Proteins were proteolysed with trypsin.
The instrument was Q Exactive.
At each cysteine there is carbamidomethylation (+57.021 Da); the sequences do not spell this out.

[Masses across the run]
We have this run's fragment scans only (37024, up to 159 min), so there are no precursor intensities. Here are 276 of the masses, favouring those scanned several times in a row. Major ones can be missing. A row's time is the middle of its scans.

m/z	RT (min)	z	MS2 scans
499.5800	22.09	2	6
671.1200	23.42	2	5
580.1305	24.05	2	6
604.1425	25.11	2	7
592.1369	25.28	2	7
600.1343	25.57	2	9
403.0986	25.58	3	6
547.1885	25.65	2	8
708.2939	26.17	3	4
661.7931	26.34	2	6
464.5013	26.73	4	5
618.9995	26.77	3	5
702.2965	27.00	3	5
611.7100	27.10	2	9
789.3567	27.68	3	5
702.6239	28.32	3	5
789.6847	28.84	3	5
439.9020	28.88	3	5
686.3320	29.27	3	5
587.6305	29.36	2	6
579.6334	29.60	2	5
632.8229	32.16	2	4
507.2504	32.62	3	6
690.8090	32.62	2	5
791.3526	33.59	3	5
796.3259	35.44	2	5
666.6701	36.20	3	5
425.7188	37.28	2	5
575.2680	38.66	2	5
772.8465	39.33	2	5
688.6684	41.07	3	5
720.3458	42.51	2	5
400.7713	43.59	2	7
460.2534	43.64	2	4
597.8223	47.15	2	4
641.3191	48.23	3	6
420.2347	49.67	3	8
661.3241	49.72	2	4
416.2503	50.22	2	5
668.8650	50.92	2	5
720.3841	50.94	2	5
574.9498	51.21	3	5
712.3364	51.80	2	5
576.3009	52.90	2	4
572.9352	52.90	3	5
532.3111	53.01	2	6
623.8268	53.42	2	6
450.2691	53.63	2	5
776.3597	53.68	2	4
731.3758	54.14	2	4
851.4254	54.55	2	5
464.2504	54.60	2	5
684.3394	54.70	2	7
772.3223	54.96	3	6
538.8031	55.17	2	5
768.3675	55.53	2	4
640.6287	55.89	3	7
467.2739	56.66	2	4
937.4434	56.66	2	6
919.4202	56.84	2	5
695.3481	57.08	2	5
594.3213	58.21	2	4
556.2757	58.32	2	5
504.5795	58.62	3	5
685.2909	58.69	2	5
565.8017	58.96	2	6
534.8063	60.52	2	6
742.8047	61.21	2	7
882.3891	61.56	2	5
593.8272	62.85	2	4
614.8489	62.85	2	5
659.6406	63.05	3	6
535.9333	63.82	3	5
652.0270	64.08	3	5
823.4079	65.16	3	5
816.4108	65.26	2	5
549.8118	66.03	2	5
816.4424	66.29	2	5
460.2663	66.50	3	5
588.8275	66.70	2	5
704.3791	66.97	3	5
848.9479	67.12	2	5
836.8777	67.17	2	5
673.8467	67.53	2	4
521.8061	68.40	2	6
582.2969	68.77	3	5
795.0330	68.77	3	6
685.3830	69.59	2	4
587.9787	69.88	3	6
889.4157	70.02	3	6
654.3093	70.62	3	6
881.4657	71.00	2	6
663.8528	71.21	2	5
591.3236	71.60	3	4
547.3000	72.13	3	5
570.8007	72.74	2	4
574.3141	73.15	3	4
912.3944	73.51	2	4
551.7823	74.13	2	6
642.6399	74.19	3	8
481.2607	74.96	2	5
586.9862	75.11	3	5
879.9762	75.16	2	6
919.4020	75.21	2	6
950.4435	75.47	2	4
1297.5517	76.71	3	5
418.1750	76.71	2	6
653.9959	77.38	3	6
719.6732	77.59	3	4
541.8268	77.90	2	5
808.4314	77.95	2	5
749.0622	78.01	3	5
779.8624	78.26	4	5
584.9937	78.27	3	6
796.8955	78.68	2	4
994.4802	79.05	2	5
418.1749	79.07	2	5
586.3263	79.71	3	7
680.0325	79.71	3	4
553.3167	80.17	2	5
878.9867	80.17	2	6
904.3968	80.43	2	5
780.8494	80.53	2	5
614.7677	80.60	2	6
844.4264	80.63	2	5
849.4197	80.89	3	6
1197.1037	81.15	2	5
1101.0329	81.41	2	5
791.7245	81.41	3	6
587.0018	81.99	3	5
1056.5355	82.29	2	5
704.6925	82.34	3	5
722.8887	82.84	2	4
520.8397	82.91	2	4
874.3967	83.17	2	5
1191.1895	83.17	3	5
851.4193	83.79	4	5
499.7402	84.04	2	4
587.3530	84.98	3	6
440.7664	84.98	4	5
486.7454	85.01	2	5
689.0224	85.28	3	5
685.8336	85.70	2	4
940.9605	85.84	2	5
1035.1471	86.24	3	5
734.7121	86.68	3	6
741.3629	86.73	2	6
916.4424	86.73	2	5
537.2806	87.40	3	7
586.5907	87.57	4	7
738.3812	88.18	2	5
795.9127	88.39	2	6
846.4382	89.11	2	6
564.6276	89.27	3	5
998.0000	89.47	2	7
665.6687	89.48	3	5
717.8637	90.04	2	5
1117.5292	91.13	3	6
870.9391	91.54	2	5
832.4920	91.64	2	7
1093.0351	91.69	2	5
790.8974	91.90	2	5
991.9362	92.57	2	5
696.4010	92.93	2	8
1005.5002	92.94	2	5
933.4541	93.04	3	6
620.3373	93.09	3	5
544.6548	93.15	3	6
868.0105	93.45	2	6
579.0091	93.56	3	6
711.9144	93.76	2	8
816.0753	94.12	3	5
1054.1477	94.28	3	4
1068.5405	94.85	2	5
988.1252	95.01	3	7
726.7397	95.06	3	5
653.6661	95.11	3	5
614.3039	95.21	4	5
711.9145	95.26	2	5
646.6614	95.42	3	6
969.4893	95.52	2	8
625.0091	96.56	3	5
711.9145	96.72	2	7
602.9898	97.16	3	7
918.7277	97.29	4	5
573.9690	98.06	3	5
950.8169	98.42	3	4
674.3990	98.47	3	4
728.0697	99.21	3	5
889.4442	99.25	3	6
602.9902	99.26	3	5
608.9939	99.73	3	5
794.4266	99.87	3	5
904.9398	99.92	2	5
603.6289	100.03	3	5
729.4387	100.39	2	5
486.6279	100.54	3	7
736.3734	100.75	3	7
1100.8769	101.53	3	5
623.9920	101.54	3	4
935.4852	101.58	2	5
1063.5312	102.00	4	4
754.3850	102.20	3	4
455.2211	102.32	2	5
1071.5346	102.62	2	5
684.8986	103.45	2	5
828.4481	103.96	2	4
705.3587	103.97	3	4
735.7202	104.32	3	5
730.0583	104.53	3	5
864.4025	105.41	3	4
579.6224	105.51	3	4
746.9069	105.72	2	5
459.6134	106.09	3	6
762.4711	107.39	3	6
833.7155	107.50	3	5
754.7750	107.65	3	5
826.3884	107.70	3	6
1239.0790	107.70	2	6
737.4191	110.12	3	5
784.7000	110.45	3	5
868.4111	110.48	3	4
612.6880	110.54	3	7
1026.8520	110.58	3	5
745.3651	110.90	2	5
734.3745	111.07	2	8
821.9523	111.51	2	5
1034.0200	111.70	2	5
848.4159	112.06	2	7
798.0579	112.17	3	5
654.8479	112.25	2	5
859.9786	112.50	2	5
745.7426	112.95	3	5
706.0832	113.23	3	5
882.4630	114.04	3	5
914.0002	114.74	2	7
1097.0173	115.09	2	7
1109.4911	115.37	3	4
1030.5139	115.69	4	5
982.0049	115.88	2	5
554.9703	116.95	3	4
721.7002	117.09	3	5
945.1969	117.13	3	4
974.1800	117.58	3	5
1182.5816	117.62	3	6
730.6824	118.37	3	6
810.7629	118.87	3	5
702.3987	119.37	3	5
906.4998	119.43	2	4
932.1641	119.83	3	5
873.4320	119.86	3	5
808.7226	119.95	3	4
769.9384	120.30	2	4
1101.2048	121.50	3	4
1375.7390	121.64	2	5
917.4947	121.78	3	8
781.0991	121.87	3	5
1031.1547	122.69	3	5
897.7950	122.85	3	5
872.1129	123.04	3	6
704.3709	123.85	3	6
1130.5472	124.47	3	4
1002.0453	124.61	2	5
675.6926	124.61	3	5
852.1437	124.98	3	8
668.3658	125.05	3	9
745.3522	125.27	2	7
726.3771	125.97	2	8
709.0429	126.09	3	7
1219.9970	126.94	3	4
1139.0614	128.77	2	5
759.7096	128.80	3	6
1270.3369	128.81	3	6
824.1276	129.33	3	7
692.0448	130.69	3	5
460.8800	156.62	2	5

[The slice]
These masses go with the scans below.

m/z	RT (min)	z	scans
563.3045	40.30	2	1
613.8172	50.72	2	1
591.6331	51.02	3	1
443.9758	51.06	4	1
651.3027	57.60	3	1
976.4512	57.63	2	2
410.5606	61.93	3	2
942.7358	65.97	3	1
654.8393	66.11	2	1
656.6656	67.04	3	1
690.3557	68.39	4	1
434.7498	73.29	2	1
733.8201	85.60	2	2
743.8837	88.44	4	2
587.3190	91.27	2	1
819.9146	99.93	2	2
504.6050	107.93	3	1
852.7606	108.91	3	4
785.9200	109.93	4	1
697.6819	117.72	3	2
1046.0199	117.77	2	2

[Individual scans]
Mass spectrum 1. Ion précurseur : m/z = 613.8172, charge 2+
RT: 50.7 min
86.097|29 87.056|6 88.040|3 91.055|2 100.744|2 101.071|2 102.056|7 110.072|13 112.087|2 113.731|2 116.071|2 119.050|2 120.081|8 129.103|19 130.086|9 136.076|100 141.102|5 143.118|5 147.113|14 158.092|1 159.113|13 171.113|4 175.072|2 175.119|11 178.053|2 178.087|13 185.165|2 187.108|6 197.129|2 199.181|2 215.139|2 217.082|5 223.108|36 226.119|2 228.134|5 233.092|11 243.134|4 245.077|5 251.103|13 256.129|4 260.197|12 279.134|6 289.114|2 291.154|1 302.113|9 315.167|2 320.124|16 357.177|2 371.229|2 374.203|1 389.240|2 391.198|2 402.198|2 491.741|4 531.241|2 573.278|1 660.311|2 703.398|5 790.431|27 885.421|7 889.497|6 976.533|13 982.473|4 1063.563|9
Assignments:
- 147.113: y(1)
- 260.197: y(2)
- 389.240: y(3)
- 703.398: y(6)
- 790.431: y(7)
- 889.497: y(8)
- 976.533: y(9)
- 1063.563: y(10)
- 251.103: b(2)
- 129.103: y(1)-H2O
- 130.086: y(1)-NH3
- 371.229: y(3)-H2O
- 233.092: b(2)-H2O
- 320.124: b(3)-H2O
- 223.108: a(2)
- 159.113: int. SV-CO
- 175.072: int. SS
- 187.108: int. SV
- 215.139: int. LE-CO
- 228.134: int. NL
- 243.134: int. LE
- 289.114: int. SSN
- 315.167: int. SNL
- 357.177: int. NLE
- 402.198: int. SSNL
- 86.097: imm L/I
- 87.056: imm N
- 102.056: imm E
- 136.076: imm Y
ID: YSSVSSNLELK (99%)

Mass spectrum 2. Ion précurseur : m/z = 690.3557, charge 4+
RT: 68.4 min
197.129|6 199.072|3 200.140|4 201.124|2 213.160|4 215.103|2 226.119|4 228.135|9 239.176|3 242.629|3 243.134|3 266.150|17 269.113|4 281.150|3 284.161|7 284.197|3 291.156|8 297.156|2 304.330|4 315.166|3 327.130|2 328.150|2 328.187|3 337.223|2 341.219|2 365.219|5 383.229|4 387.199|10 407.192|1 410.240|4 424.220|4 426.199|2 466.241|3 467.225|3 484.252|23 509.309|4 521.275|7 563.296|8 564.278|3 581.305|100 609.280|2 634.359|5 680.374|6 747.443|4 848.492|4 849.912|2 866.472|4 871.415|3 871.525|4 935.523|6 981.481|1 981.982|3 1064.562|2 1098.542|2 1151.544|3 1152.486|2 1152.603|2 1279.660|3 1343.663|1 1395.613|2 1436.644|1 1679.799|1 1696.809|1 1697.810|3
Assignments:
- 387.199: y(3)
- 484.252: y(4)
- 242.629: y(4)(2+)
- 581.305: y(5)
- 291.156: y(5)(2+)
- 680.374: y(6)
- 866.472: y(8)
- 284.197: b(3)
- 341.219: b(4)
- 1696.809: b(16)
- 466.241: y(4)-H2O
- 467.225: y(4)-NH3
- 563.296: y(5)-H2O
- 564.278: y(5)-NH3
- 410.240: b(5)-H2O
- 509.309: b(6)-H2O
- 981.481: b(19)-H2O(2+)
- 197.129: int. VP
- 213.160: int. LV
- 266.150: int. SVP-H2O
- 284.161: int. SVP
- 383.229: int. SVPV
- 407.192: int. PPPD
- 981.982: b(19)-H2O(2+) iso1
ID: ALVGSVSDYCLHHASVPVSVVPPPDR (90%)
Another precursor seems to contribute: VGASESTLLNM(+15.99)LK [z=2] - b(3) 228.135, b(4) 315.166, y(4) 521.275, y(5) 634.359, y(6) 747.443, y(7) 848.492, y(8) 935.523, y(9) 1064.562, y(12) 1279.660

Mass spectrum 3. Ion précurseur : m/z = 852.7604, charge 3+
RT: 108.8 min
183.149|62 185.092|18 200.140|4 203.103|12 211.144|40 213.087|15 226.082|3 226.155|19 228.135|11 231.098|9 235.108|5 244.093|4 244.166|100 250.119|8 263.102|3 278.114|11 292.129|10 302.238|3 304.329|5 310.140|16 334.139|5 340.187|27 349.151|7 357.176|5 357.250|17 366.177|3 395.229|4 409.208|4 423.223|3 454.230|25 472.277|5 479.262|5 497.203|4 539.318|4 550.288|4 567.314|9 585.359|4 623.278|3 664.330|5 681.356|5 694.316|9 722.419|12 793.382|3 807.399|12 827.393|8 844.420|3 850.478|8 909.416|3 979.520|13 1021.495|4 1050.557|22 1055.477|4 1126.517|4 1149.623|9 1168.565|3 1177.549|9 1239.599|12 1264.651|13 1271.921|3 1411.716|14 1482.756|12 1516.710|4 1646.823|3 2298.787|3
Assignments:
- 244.166: y(2)
- 357.250: y(3)
- 472.277: y(4)
- 585.359: y(5)
- 722.419: y(6)
- 850.478: y(7)
- 979.520: y(8)
- 1050.557: y(9)
- 1149.623: y(10)
- 1264.651: y(11)
- 1411.716: y(12)
- 1482.756: y(13)
- 231.098: b(2)
- 226.155: y(2)-H2O
- 213.087: b(2)-H2O
- 310.140: b(3)-H2O
- 423.223: b(4)-H2O
- 203.103: a(2)
- 183.149: int. PL-CO
- 200.140: int. NL-CO
- 211.144: int. PL
- 226.082: int. EN-H2O
- 228.135: int. NL
- 235.108: int. YA
- 244.093: int. EN
- 250.119: int. NY-CO
- 263.102: int. FD
- 278.114: int. NY
- 334.139: int. AFD
- 340.187: int. PLE
- 349.151: int. NYA
- 357.176: int. LEN
- 366.177: int. HLD
- 454.230: int. PLEN
- 479.262: int. HLDI
- 497.203: int. YAFD
- 567.314: int. PLENL
- 681.356: int. PLENLN
ID: ETPLENLNYAFDVAEQHLDIPK (99%)

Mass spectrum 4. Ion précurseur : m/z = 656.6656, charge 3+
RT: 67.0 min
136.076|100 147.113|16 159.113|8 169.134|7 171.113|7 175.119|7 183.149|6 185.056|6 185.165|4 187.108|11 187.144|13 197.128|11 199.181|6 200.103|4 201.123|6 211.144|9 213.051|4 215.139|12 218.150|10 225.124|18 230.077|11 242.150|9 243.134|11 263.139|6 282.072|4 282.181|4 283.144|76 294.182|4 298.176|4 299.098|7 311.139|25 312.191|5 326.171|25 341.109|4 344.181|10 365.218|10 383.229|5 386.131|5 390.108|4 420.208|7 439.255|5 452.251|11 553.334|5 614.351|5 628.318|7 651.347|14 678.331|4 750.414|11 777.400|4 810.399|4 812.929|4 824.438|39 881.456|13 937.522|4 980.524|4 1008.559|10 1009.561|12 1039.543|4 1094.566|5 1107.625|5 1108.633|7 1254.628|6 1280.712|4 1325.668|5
Assignments:
- 147.113: y(1)
- 218.150: y(2)
- 365.218: y(3)
- 452.251: y(4)
- 651.347: y(6)
- 750.414: y(7)
- 881.456: y(8)
- 980.524: y(9)
- 1094.566: y(10)
- 311.139: b(2)
- 201.123: y(2)-NH3
- 283.144: a(2)
- 171.113: int. VA
- 200.103: int. AQ
- 242.150: int. LQ
- 136.076: imm Y
ID: YFLQQGHNVMVAQSFAK (99%)

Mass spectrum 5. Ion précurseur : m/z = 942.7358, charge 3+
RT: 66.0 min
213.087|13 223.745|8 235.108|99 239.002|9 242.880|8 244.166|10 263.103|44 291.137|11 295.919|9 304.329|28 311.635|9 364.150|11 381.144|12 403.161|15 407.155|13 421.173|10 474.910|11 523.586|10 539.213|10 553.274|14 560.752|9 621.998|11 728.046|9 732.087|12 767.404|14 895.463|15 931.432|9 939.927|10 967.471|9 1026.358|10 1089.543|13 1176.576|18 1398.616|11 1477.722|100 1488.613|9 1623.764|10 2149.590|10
Assignments: none
ID: unidentified

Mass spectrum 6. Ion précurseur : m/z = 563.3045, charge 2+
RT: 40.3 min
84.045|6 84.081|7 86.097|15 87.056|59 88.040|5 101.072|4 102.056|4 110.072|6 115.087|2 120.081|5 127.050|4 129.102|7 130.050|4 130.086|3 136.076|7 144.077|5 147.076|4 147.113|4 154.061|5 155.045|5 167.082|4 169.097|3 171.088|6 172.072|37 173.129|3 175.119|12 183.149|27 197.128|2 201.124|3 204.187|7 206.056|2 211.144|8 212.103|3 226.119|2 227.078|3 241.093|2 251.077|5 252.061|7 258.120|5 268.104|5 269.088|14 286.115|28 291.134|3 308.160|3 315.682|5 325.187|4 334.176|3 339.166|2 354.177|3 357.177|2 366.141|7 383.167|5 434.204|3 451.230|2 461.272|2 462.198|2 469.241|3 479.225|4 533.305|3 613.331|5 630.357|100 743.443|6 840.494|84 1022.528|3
Assignments:
- 175.119: y(1)
- 533.305: y(5)
- 630.357: y(6)
- 315.682: y(6)(2+)
- 743.443: y(7)
- 840.494: y(8)
- 172.072: b(2)
- 286.115: b(3)
- 383.167: b(4)
- 613.331: y(6)-NH3
- 154.061: b(2)-H2O
- 155.045: b(2)-NH3
- 268.104: b(3)-H2O
- 269.088: b(3)-NH3
- 366.141: b(4)-NH3
- 479.225: b(5)-NH3
- 87.056: a(1)
- 144.077: a(2)
- 258.120: a(3)
- 173.129: int. TV-CO
- 183.149: int. PI-CO
- 201.124: int. TV
- 211.144: int. PI
- 212.103: int. NP
- 325.187: int. NPI
- 357.177: int. PGTT
- 86.097: imm L/I
ID: NGNPIPGTTVR (99%)

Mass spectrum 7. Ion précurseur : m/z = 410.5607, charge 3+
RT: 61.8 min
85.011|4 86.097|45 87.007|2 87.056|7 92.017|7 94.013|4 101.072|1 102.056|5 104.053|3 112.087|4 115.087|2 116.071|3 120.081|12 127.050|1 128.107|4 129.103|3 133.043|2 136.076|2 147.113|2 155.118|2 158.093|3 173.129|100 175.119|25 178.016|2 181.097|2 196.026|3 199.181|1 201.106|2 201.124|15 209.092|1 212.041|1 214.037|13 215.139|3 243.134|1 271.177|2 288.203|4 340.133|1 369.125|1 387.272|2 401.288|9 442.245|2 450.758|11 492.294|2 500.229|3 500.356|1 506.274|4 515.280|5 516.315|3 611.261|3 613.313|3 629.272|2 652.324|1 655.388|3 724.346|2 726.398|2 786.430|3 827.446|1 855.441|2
Assignments:
- 175.119: y(1)
- 288.203: y(2)
- 401.288: y(3)
- 516.315: y(4)
- 450.758: y(7)(2+)
- 515.280: y(8)(2+)
- 201.124: b(2)
- 158.093: y(1)-NH3
- 271.177: y(2)-NH3
- 655.388: y(5)-NH3
- 786.430: y(6)-NH3
- 442.245: y(7)-NH3(2+)
- 506.274: y(8)-H2O(2+)
- 173.129: a(2)
- 215.139: int. LE-CO
- 243.134: int. LE
- 500.229: int. PMRD
- 613.313: int. PMRDL
- 726.398: int. PMRDLI
- 86.097: imm L/I
- 102.056: imm E
- 104.053: imm M
- 112.087: imm R-NH3
ID: SLEPMRDLIR (99%)

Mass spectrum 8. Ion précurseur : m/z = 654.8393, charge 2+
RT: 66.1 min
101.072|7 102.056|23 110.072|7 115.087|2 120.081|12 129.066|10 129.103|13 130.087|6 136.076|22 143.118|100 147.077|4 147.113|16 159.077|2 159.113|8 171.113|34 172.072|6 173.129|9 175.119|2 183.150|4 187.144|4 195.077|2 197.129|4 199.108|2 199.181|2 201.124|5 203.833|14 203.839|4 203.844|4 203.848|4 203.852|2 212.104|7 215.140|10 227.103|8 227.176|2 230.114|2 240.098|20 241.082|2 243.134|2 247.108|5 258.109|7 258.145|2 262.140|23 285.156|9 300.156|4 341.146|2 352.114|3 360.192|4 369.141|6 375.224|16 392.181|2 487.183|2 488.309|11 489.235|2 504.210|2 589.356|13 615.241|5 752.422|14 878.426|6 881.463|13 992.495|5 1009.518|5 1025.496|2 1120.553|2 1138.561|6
Assignments:
- 147.113: y(1)
- 262.140: y(2)
- 375.224: y(3)
- 488.309: y(4)
- 589.356: y(5)
- 752.422: y(6)
- 881.463: y(7)
- 1009.518: y(8)
- 1138.561: y(9)
- 171.113: b(2)
- 300.156: b(3)
- 129.103: y(1)-H2O
- 130.087: y(1)-NH3
- 992.495: y(8)-NH3
- 1120.553: y(9)-H2O
- 143.118: a(2)
- 187.144: int. TL-CO
- 197.129: int. TL-H2O
- 199.181: int. LL-CO
- 215.140: int. TL
- 227.176: int. LL
- 230.114: int. EQ-CO
- 240.098: int. EQ-H2O
- 243.134: int. IE
- 258.109: int. EQ
- 101.072: imm Q
- 102.056: imm E
- 136.076: imm Y
ID: GIEQEYTLLDK (99%)

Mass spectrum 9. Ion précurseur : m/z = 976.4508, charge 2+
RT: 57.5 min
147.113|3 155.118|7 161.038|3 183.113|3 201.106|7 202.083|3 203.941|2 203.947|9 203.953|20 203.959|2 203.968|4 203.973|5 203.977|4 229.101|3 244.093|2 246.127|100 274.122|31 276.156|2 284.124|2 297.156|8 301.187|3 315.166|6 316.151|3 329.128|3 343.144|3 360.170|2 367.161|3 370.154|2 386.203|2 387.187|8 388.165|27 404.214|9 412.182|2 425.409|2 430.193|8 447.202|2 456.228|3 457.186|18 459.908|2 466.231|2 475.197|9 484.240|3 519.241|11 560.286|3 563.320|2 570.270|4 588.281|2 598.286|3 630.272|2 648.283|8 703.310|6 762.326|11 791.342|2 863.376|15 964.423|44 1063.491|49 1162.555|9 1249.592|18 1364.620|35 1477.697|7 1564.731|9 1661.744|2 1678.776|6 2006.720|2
Assignments:
- 147.113: y(1)
- 276.156: y(2)
- 404.214: y(3)
- 519.241: y(4)
- 648.283: y(5)
- 762.326: y(6)
- 863.376: y(7)
- 964.423: y(8)
- 1063.491: y(9)
- 1162.555: y(10)
- 1249.592: y(11)
- 1364.620: y(12)
- 1477.697: y(13)
- 1564.731: y(14)
- 1678.776: y(15)
- 274.122: b(2)
- 388.165: b(3)
- 475.197: b(4)
- 588.281: b(5)
- 703.310: b(6)
- 386.203: y(3)-H2O
- 387.187: y(3)-NH3
- 630.272: y(5)-H2O
- 1661.744: y(15)-NH3
- 370.154: b(3)-H2O
- 457.186: b(4)-H2O
- 570.270: b(5)-H2O
- 246.127: a(2)
- 360.170: a(3)
- 447.202: a(4)
- 560.286: a(5)
- 202.083: int. NS
- 244.093: int. NE
- 297.156: int. INS-H2O
- 315.166: int. INS
- 316.151: int. SLD
- 430.193: int. NSLD
ID: CINSLDSVVTTNEDQEK (99%)

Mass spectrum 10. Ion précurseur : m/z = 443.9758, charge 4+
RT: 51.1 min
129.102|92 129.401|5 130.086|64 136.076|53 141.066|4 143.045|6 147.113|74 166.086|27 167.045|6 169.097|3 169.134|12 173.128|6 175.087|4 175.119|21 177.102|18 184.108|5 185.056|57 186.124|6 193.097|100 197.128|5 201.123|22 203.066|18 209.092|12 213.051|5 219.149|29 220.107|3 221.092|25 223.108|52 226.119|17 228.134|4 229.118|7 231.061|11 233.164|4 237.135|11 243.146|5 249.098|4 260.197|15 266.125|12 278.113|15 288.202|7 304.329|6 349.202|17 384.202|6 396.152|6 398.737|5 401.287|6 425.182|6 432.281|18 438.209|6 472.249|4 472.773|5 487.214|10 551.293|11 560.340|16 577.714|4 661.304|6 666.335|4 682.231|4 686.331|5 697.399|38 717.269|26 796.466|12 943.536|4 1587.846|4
Assignments:
- 147.113: y(1)
- 260.197: y(2)
- 432.281: y(4)
- 560.340: y(5)
- 697.399: y(6)
- 349.202: y(6)(2+)
- 796.466: y(7)
- 398.737: y(7)(2+)
- 943.536: y(8)
- 231.061: b(2)
- 717.269: b(6)
- 129.102: y(1)-H2O
- 130.086: y(1)-NH3
- 213.051: b(2)-H2O
- 203.066: a(2)
- 384.202: int. FVH
- 438.209: int. HQTA
- 487.214: int. DNKE
ID: DDNKEDIFVHQTAIK (99%)

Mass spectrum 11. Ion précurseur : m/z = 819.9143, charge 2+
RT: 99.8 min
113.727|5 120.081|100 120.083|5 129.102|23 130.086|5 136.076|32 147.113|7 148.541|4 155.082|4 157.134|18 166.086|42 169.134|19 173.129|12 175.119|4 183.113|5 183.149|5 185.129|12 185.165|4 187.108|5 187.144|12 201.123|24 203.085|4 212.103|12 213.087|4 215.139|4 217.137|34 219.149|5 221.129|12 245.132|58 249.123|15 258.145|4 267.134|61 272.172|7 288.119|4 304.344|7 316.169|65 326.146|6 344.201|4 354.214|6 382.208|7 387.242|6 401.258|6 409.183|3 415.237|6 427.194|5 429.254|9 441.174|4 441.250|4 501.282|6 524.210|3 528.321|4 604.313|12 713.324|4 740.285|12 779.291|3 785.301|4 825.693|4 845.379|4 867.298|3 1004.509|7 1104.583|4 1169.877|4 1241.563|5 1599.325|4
Assignments:
- 166.086: y(1)
- 267.134: y(2)
- 245.132: b(2)
- 316.169: b(3)
- 429.254: b(4)
- 528.321: b(5)
- 249.123: y(2)-H2O
- 217.137: a(2)
- 401.258: a(4)
- 157.134: int. AI-CO
- 173.129: int. VT-CO
- 183.113: int. VT-H2O
- 185.129: int. AI
- 201.123: int. VT
- 203.085: int. MA
- 212.103: int. PN
- 213.087: int. DP
- 326.146: int. PNN
- 415.237: int. MAIV
- 427.194: int. PNNT
- 441.174: int. DPNN
- 120.081: imm F
ID: IMAIVDPNNTGFVTF (85%)

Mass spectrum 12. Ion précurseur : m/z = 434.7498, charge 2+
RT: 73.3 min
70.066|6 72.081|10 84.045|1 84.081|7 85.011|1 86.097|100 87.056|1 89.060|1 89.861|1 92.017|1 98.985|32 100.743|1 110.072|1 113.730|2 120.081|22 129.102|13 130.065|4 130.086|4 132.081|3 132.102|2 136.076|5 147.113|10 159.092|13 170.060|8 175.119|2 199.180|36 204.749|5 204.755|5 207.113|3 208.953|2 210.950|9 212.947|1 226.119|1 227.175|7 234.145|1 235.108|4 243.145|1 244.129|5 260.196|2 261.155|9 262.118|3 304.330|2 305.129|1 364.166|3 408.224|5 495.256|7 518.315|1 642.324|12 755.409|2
Assignments:
- 147.113: y(1)
- 261.155: y(2)
- 408.224: y(3)
- 495.256: y(4)
- 642.324: y(5)
- 755.409: y(6)
- 227.175: b(2)
- 129.102: y(1)-H2O
- 130.086: y(1)-NH3
- 243.145: y(2)-H2O
- 244.129: y(2)-NH3
- 199.180: a(2)
- 207.113: int. FS-CO
- 235.108: int. FS
- 262.118: int. FN
- 84.081: imm K-NH3
- 86.097: imm L/I
- 87.056: imm N
- 120.081: imm F
ID: LLFSFNK (99%)

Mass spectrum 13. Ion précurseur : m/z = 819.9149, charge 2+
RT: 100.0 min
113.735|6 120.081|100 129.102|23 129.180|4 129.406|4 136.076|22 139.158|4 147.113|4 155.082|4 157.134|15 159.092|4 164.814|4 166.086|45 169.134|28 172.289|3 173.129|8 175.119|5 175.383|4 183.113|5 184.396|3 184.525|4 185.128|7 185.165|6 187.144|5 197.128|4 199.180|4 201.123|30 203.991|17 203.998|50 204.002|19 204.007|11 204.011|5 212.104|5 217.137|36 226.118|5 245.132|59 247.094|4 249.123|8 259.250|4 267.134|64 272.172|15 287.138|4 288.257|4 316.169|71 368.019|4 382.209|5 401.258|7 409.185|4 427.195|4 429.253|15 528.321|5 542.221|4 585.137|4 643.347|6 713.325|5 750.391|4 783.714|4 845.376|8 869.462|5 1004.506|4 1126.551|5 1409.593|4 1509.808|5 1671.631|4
Same precursor as scan 11 and at about the same time. Recurring here: that scan's b(2), b(3), b(4), b(5), y(1) and y(2).
Assignments:
- 166.086: y(1)
- 267.134: y(2)
- 245.132: b(2)
- 316.169: b(3)
- 429.253: b(4)
- 528.321: b(5)
- 643.347: b(6)
- 1126.551: b(11)
- 249.123: y(2)-H2O
- 217.137: a(2)
- 401.258: a(4)
- 157.134: int. AI-CO
- 173.129: int. VT-CO
- 183.113: int. VT-H2O
- 185.128: int. AI
- 201.123: int. VT
- 212.104: int. PN
- 427.195: int. PNNT
- 120.081: imm F
ID: IMAIVDPNNTGFVTF (99%)

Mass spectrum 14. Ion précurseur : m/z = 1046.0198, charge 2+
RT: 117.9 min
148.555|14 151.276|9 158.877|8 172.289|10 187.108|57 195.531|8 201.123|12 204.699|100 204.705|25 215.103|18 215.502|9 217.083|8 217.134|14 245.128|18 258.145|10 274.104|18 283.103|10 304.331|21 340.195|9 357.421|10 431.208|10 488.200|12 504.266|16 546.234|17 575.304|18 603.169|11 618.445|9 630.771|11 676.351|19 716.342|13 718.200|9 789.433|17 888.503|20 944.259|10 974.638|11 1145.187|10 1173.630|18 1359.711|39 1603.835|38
Assignments:
- 504.266: y(4)
- 575.304: y(5)
- 676.351: y(6)
- 789.433: y(7)
- 888.503: y(8)
- 1173.630: y(11)
- 1359.711: y(12)
- 1603.835: y(14)
- 215.103: b(2)
- 488.200: b(5)
- 258.145: y(2)-H2O
- 187.108: a(2)
- 217.083: int. DT
- 217.134: int. PF-CO
- 245.128: int. PF
- 274.104: int. GDT
- 431.208: int. PFW
- 546.234: int. PFWD
- 716.342: int. PFWDAV
ID: DVGDTPFWDAVVITALDEK (99%)

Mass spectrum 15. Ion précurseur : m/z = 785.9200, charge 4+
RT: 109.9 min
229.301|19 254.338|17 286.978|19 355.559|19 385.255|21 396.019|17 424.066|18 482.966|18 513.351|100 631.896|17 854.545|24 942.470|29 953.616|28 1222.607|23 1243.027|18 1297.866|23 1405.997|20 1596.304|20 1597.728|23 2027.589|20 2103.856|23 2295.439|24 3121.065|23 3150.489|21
Assignments:
- 513.351: y(4)
- 854.545: y(7)
- 953.616: y(8)
- 942.470: b(10)
ID: AMANALLEAGYSLVSGGTDN(+0.98)HLVLLDLRPK via the M+1 peak (35%); or AMAN(+0.98)ALLEAGYSLVSGGTDNHLVLLDLRPK via the M+1 peak (15%); or AMANALLEAGYSLVSGGTDNHLVLLDLRPK via the M+2 peak (10%)
Deamidation and a 13C precursor both add about 1 Da.

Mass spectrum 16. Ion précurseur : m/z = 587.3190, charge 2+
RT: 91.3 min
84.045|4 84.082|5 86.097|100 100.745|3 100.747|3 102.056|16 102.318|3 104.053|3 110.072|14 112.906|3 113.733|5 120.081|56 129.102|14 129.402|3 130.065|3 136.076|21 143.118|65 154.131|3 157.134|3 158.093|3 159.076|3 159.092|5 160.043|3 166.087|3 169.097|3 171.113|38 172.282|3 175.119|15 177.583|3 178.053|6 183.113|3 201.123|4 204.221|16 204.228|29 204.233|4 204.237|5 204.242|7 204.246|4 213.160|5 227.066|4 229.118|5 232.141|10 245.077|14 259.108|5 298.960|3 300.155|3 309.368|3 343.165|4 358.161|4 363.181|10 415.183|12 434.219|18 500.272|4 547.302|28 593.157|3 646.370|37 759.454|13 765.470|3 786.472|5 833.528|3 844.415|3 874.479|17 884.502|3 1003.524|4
Assignments:
- 175.119: y(1)
- 232.141: y(2)
- 363.181: y(3)
- 434.219: y(4)
- 547.302: y(5)
- 646.370: y(6)
- 759.454: y(7)
- 874.479: y(8)
- 1003.524: y(9)
- 171.113: b(2)
- 300.155: b(3)
- 415.183: b(4)
- 158.093: y(1)-NH3
- 143.118: a(2)
- 201.123: int. DI-CO
- 213.160: int. IV
- 227.066: int. ED-H2O
- 229.118: int. DI
- 245.077: int. ED
- 358.161: int. LED
- 84.045: imm E-H2O
- 86.097: imm L/I
- 102.056: imm E
- 104.053: imm M
ID: GLEDIVLAMGR (99%)

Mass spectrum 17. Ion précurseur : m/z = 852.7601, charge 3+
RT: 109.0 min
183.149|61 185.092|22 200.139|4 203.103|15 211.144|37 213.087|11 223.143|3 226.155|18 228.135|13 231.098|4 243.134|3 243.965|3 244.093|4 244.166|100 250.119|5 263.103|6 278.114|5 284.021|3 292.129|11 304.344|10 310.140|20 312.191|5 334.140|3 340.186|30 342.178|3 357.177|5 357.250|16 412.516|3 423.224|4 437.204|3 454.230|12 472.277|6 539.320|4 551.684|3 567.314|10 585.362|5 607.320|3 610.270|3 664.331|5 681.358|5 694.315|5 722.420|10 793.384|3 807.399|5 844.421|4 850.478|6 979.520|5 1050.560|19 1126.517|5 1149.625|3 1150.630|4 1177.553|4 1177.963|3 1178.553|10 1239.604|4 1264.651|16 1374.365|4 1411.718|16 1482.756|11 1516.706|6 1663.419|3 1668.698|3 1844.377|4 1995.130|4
The same precursor as scan 3 and at about the same time. The peaks in common include scan 3's y(6), y(7), y(8), y(9), y(10), y(11), y(12) and y(13).
Assignments:
- 244.166: y(2)
- 357.250: y(3)
- 472.277: y(4)
- 585.362: y(5)
- 722.420: y(6)
- 850.478: y(7)
- 979.520: y(8)
- 1050.560: y(9)
- 1149.625: y(10)
- 1264.651: y(11)
- 1411.718: y(12)
- 1482.756: y(13)
- 231.098: b(2)
- 226.155: y(2)-H2O
- 213.087: b(2)-H2O
- 310.140: b(3)-H2O
- 423.224: b(4)-H2O
- 203.103: a(2)
- 183.149: int. PL-CO
- 200.139: int. NL-CO
- 211.144: int. PL
- 228.135: int. NL
- 243.134: int. LE
- 244.093: int. EN
- 250.119: int. NY-CO
- 263.103: int. FD
- 278.114: int. NY
- 312.191: int. TPL
- 334.140: int. AFD
- 340.186: int. PLE
- 342.178: int. NLN
- 357.177: int. LEN
- 454.230: int. PLEN
- 567.314: int. PLENL
- 681.358: int. PLENLN
- 1150.630: y(10) iso1
ID: ETPLENLNYAFDVAEQHLDIPK (99%)

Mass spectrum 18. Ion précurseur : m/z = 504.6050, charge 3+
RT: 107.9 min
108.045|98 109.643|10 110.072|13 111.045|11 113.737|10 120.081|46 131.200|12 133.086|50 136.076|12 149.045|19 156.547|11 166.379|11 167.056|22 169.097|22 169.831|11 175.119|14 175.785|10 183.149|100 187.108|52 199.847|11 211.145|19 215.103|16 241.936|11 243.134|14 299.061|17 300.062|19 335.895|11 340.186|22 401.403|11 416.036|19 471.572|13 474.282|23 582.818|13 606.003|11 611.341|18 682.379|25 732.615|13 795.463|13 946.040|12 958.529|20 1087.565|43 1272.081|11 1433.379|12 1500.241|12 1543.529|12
Assignments:
- 175.119: y(1)
- 474.282: y(3)
- 611.341: y(4)
- 682.379: y(5)
- 795.463: y(6)
- 958.529: y(7)
- 1087.565: y(8)
- 215.103: b(2)
- 187.108: a(2)
- 340.186: int. PIE
- 110.072: imm H
- 136.076: imm Y
ID: VDPIEYLAHWLR (99%)

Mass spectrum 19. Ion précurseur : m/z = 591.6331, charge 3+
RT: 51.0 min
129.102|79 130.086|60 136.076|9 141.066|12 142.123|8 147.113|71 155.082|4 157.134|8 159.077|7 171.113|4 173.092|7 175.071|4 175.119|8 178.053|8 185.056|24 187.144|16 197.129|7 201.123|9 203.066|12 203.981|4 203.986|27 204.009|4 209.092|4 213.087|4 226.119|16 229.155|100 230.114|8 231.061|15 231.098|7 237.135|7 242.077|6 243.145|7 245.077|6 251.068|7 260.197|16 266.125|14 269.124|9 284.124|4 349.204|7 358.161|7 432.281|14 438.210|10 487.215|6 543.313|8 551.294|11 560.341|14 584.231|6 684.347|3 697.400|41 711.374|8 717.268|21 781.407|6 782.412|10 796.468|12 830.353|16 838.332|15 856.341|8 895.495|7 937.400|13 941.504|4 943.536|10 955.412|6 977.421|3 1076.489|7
Same neutral mass as scan 10, in a different charge state and at about the same time. Shared peaks include that scan's y(1), y(2), y(4), y(5), y(6), y(6)(2+), y(7) and y(8).
Assignments:
- 147.113: y(1)
- 260.197: y(2)
- 432.281: y(4)
- 560.341: y(5)
- 697.400: y(6)
- 349.204: y(6)(2+)
- 796.468: y(7)
- 943.536: y(8)
- 231.061: b(2)
- 717.268: b(6)
- 830.353: b(7)
- 977.421: b(8)
- 1076.489: b(9)
- 129.102: y(1)-H2O
- 130.086: y(1)-NH3
- 543.313: y(5)-NH3
- 584.231: b(5)-H2O
- 203.066: a(2)
- 358.161: int. EDI
- 438.210: int. HQTA
- 487.215: int. DNKE
ID: DDNKEDIFVHQTAIK (99%)

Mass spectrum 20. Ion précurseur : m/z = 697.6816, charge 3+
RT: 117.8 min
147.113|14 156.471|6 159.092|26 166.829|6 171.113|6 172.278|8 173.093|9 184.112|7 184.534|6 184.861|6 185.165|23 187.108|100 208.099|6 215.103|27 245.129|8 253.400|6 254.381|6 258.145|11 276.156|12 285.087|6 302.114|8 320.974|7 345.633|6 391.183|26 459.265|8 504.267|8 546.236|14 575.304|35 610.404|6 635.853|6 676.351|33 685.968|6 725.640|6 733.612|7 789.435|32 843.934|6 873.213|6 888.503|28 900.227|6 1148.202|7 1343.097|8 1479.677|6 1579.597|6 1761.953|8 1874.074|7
Same neutral mass as scan 14, in a different charge state and at about the same time. Recurring here: scan 14's b(2), y(4), y(5), y(6), y(7) and y(8).
Assignments:
- 147.113: y(1)
- 276.156: y(2)
- 391.183: y(3)
- 504.267: y(4)
- 575.304: y(5)
- 676.351: y(6)
- 789.435: y(7)
- 888.503: y(8)
- 215.103: b(2)
- 258.145: y(2)-H2O
- 843.934: y(15)-H2O(2+)
- 187.108: a(2)
- 171.113: int. AV
- 173.093: int. TA
- 245.129: int. PF
- 302.114: int. WD
- 546.236: int. PFWD
- 159.092: imm W
ID: DVGDTPFWDAVVITALDEK (99%)

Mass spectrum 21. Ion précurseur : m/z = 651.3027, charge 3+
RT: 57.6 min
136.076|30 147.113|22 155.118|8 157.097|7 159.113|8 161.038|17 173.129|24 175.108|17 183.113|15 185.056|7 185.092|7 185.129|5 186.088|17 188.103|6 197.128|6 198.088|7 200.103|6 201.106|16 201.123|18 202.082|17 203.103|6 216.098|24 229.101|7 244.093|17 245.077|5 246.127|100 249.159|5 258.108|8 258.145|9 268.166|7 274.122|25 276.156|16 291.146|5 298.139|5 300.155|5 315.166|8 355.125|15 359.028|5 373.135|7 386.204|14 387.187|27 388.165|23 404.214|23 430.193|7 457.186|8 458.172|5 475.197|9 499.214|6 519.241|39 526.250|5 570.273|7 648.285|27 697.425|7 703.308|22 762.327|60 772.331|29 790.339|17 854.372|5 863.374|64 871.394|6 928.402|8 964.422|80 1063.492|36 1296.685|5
Same neutral mass as scan 9, at another charge and at about the same time. The peaks in common include that scan's y(2), y(3), y(4), y(5), y(6), y(7), y(8) and y(9).
Assignments:
- 147.113: y(1)
- 276.156: y(2)
- 404.214: y(3)
- 519.241: y(4)
- 648.285: y(5)
- 762.327: y(6)
- 863.374: y(7)
- 964.422: y(8)
- 1063.492: y(9)
- 274.122: b(2)
- 388.165: b(3)
- 475.197: b(4)
- 703.308: b(6)
- 790.339: b(7)
- 258.145: y(2)-H2O
- 386.204: y(3)-H2O
- 387.187: y(3)-NH3
- 457.186: b(4)-H2O
- 458.172: b(4)-NH3
- 570.273: b(5)-H2O
- 772.331: b(7)-H2O
- 871.394: b(8)-H2O
- 246.127: a(2)
- 173.129: int. SL-CO
- 175.108: int. TT-CO
- 183.113: int. SL-H2O
- 185.092: int. TT-H2O
- 188.103: int. TN-CO
- 198.088: int. TN-H2O
- 201.123: int. SL
- 202.082: int. NS
- 203.103: int. TT
- 216.098: int. TN
- 244.093: int. NE
- 245.077: int. ED
- 258.108: int. QE
- 315.166: int. INS
- 355.125: int. EDQ-H2O
- 373.135: int. EDQ
- 430.193: int. NSLD
ID: CINSLDSVVTTNEDQEK (99%)

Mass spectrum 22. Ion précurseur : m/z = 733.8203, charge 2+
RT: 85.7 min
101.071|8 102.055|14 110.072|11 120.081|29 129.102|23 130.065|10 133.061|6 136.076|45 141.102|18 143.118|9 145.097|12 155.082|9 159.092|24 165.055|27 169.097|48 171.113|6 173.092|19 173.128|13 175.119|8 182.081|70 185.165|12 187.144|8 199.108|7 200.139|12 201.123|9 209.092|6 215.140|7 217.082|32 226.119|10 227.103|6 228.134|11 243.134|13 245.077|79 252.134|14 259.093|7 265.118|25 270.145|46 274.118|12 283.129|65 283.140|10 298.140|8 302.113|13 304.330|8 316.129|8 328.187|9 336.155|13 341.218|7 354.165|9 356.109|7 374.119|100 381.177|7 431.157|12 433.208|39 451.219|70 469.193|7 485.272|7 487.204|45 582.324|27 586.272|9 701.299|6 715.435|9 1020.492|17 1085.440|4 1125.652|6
Assignments:
- 182.081: y(1)
- 283.129: y(2)
- 354.165: y(3)
- 451.219: y(4)
- 245.077: b(2)
- 374.119: b(3)
- 487.204: b(4)
- 586.272: b(5)
- 701.299: b(6)
- 265.118: y(2)-H2O
- 336.155: y(3)-H2O
- 433.208: y(4)-H2O
- 356.109: b(3)-H2O
- 469.193: b(4)-H2O
- 217.082: a(2)
- 141.102: int. PA-CO
- 145.097: int. AT-CO
- 155.082: int. AT-H2O
- 169.097: int. PA
- 173.092: int. AT
- 199.108: int. EP-CO
- 209.092: int. EP-H2O
- 215.140: int. EL-CO
- 227.103: int. EP
- 243.134: int. EL
- 252.134: int. PAT-H2O
- 259.093: int. EE
- 270.145: int. PAT
- 274.118: int. DW-CO
- 298.140: int. EPA
- 302.113: int. DW
- 316.129: int. WE
- 328.187: int. LVD
- 431.157: int. DWE
- 102.055: imm E
- 136.076: imm Y
- 159.092: imm W
ID: DEELVDWEPATY (99%)

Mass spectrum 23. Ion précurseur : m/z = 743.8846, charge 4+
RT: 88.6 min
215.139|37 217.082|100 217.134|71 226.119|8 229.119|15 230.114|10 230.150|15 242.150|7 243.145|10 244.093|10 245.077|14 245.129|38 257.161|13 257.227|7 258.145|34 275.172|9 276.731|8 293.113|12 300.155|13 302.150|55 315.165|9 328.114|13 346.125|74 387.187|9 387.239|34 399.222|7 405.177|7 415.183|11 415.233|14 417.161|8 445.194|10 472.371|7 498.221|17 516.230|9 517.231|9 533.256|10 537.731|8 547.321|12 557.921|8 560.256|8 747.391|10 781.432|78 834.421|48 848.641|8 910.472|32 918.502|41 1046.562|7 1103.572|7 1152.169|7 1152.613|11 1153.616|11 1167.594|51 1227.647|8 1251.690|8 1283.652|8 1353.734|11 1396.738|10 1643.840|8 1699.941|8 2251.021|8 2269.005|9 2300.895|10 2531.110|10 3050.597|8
Assignments:
- 547.321: y(5)
- 781.432: y(7)
- 910.472: y(8)
- 1152.613: y(10)
- 1251.690: y(11)
- 217.082: b(2)
- 346.125: b(3)
- 445.194: b(4)
- 516.230: b(5)
- 328.114: b(3)-H2O
- 498.221: b(5)-H2O
- 300.155: int. EVA
- 302.150: int. PFG
- 315.165: int. TVN
- 415.183: int. DEVA
- 415.233: int. IPFG
- 1153.616: y(10) iso1
ID: TDEVAIPFGITVDFDTVNKEPHSATLR (90%)

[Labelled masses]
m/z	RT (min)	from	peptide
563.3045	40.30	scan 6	NGNPIPGTTVR
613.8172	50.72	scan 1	YSSVSSNLELK
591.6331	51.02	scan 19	DDNKEDIFVHQTAIK
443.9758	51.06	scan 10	DDNKEDIFVHQTAIK
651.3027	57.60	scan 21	CINSLDSVVTTNEDQEK
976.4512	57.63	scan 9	CINSLDSVVTTNEDQEK
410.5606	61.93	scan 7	SLEPMRDLIR
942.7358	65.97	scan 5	unassigned
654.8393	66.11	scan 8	GIEQEYTLLDK
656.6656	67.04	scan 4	YFLQQGHNVMVAQSFAK
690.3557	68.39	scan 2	ALVGSVSDYCLHHASVPVSVVPPPDR
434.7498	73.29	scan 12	LLFSFNK
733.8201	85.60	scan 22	DEELVDWEPATY
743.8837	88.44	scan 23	TDEVAIPFGITVDFDTVNKEPHSATLR
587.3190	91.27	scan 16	GLEDIVLAMGR
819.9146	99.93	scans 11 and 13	IMAIVDPNNTGFVTF
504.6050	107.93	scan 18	VDPIEYLAHWLR
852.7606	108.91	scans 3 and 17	ETPLENLNYAFDVAEQHLDIPK
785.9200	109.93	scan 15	AMANALLEAGYSLVSGGTDN(+0.98)HLVLLDLRPK via the M+1 peak (only a guess)
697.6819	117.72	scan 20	DVGDTPFWDAVVITALDEK
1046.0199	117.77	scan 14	DVGDTPFWDAVVITALDEK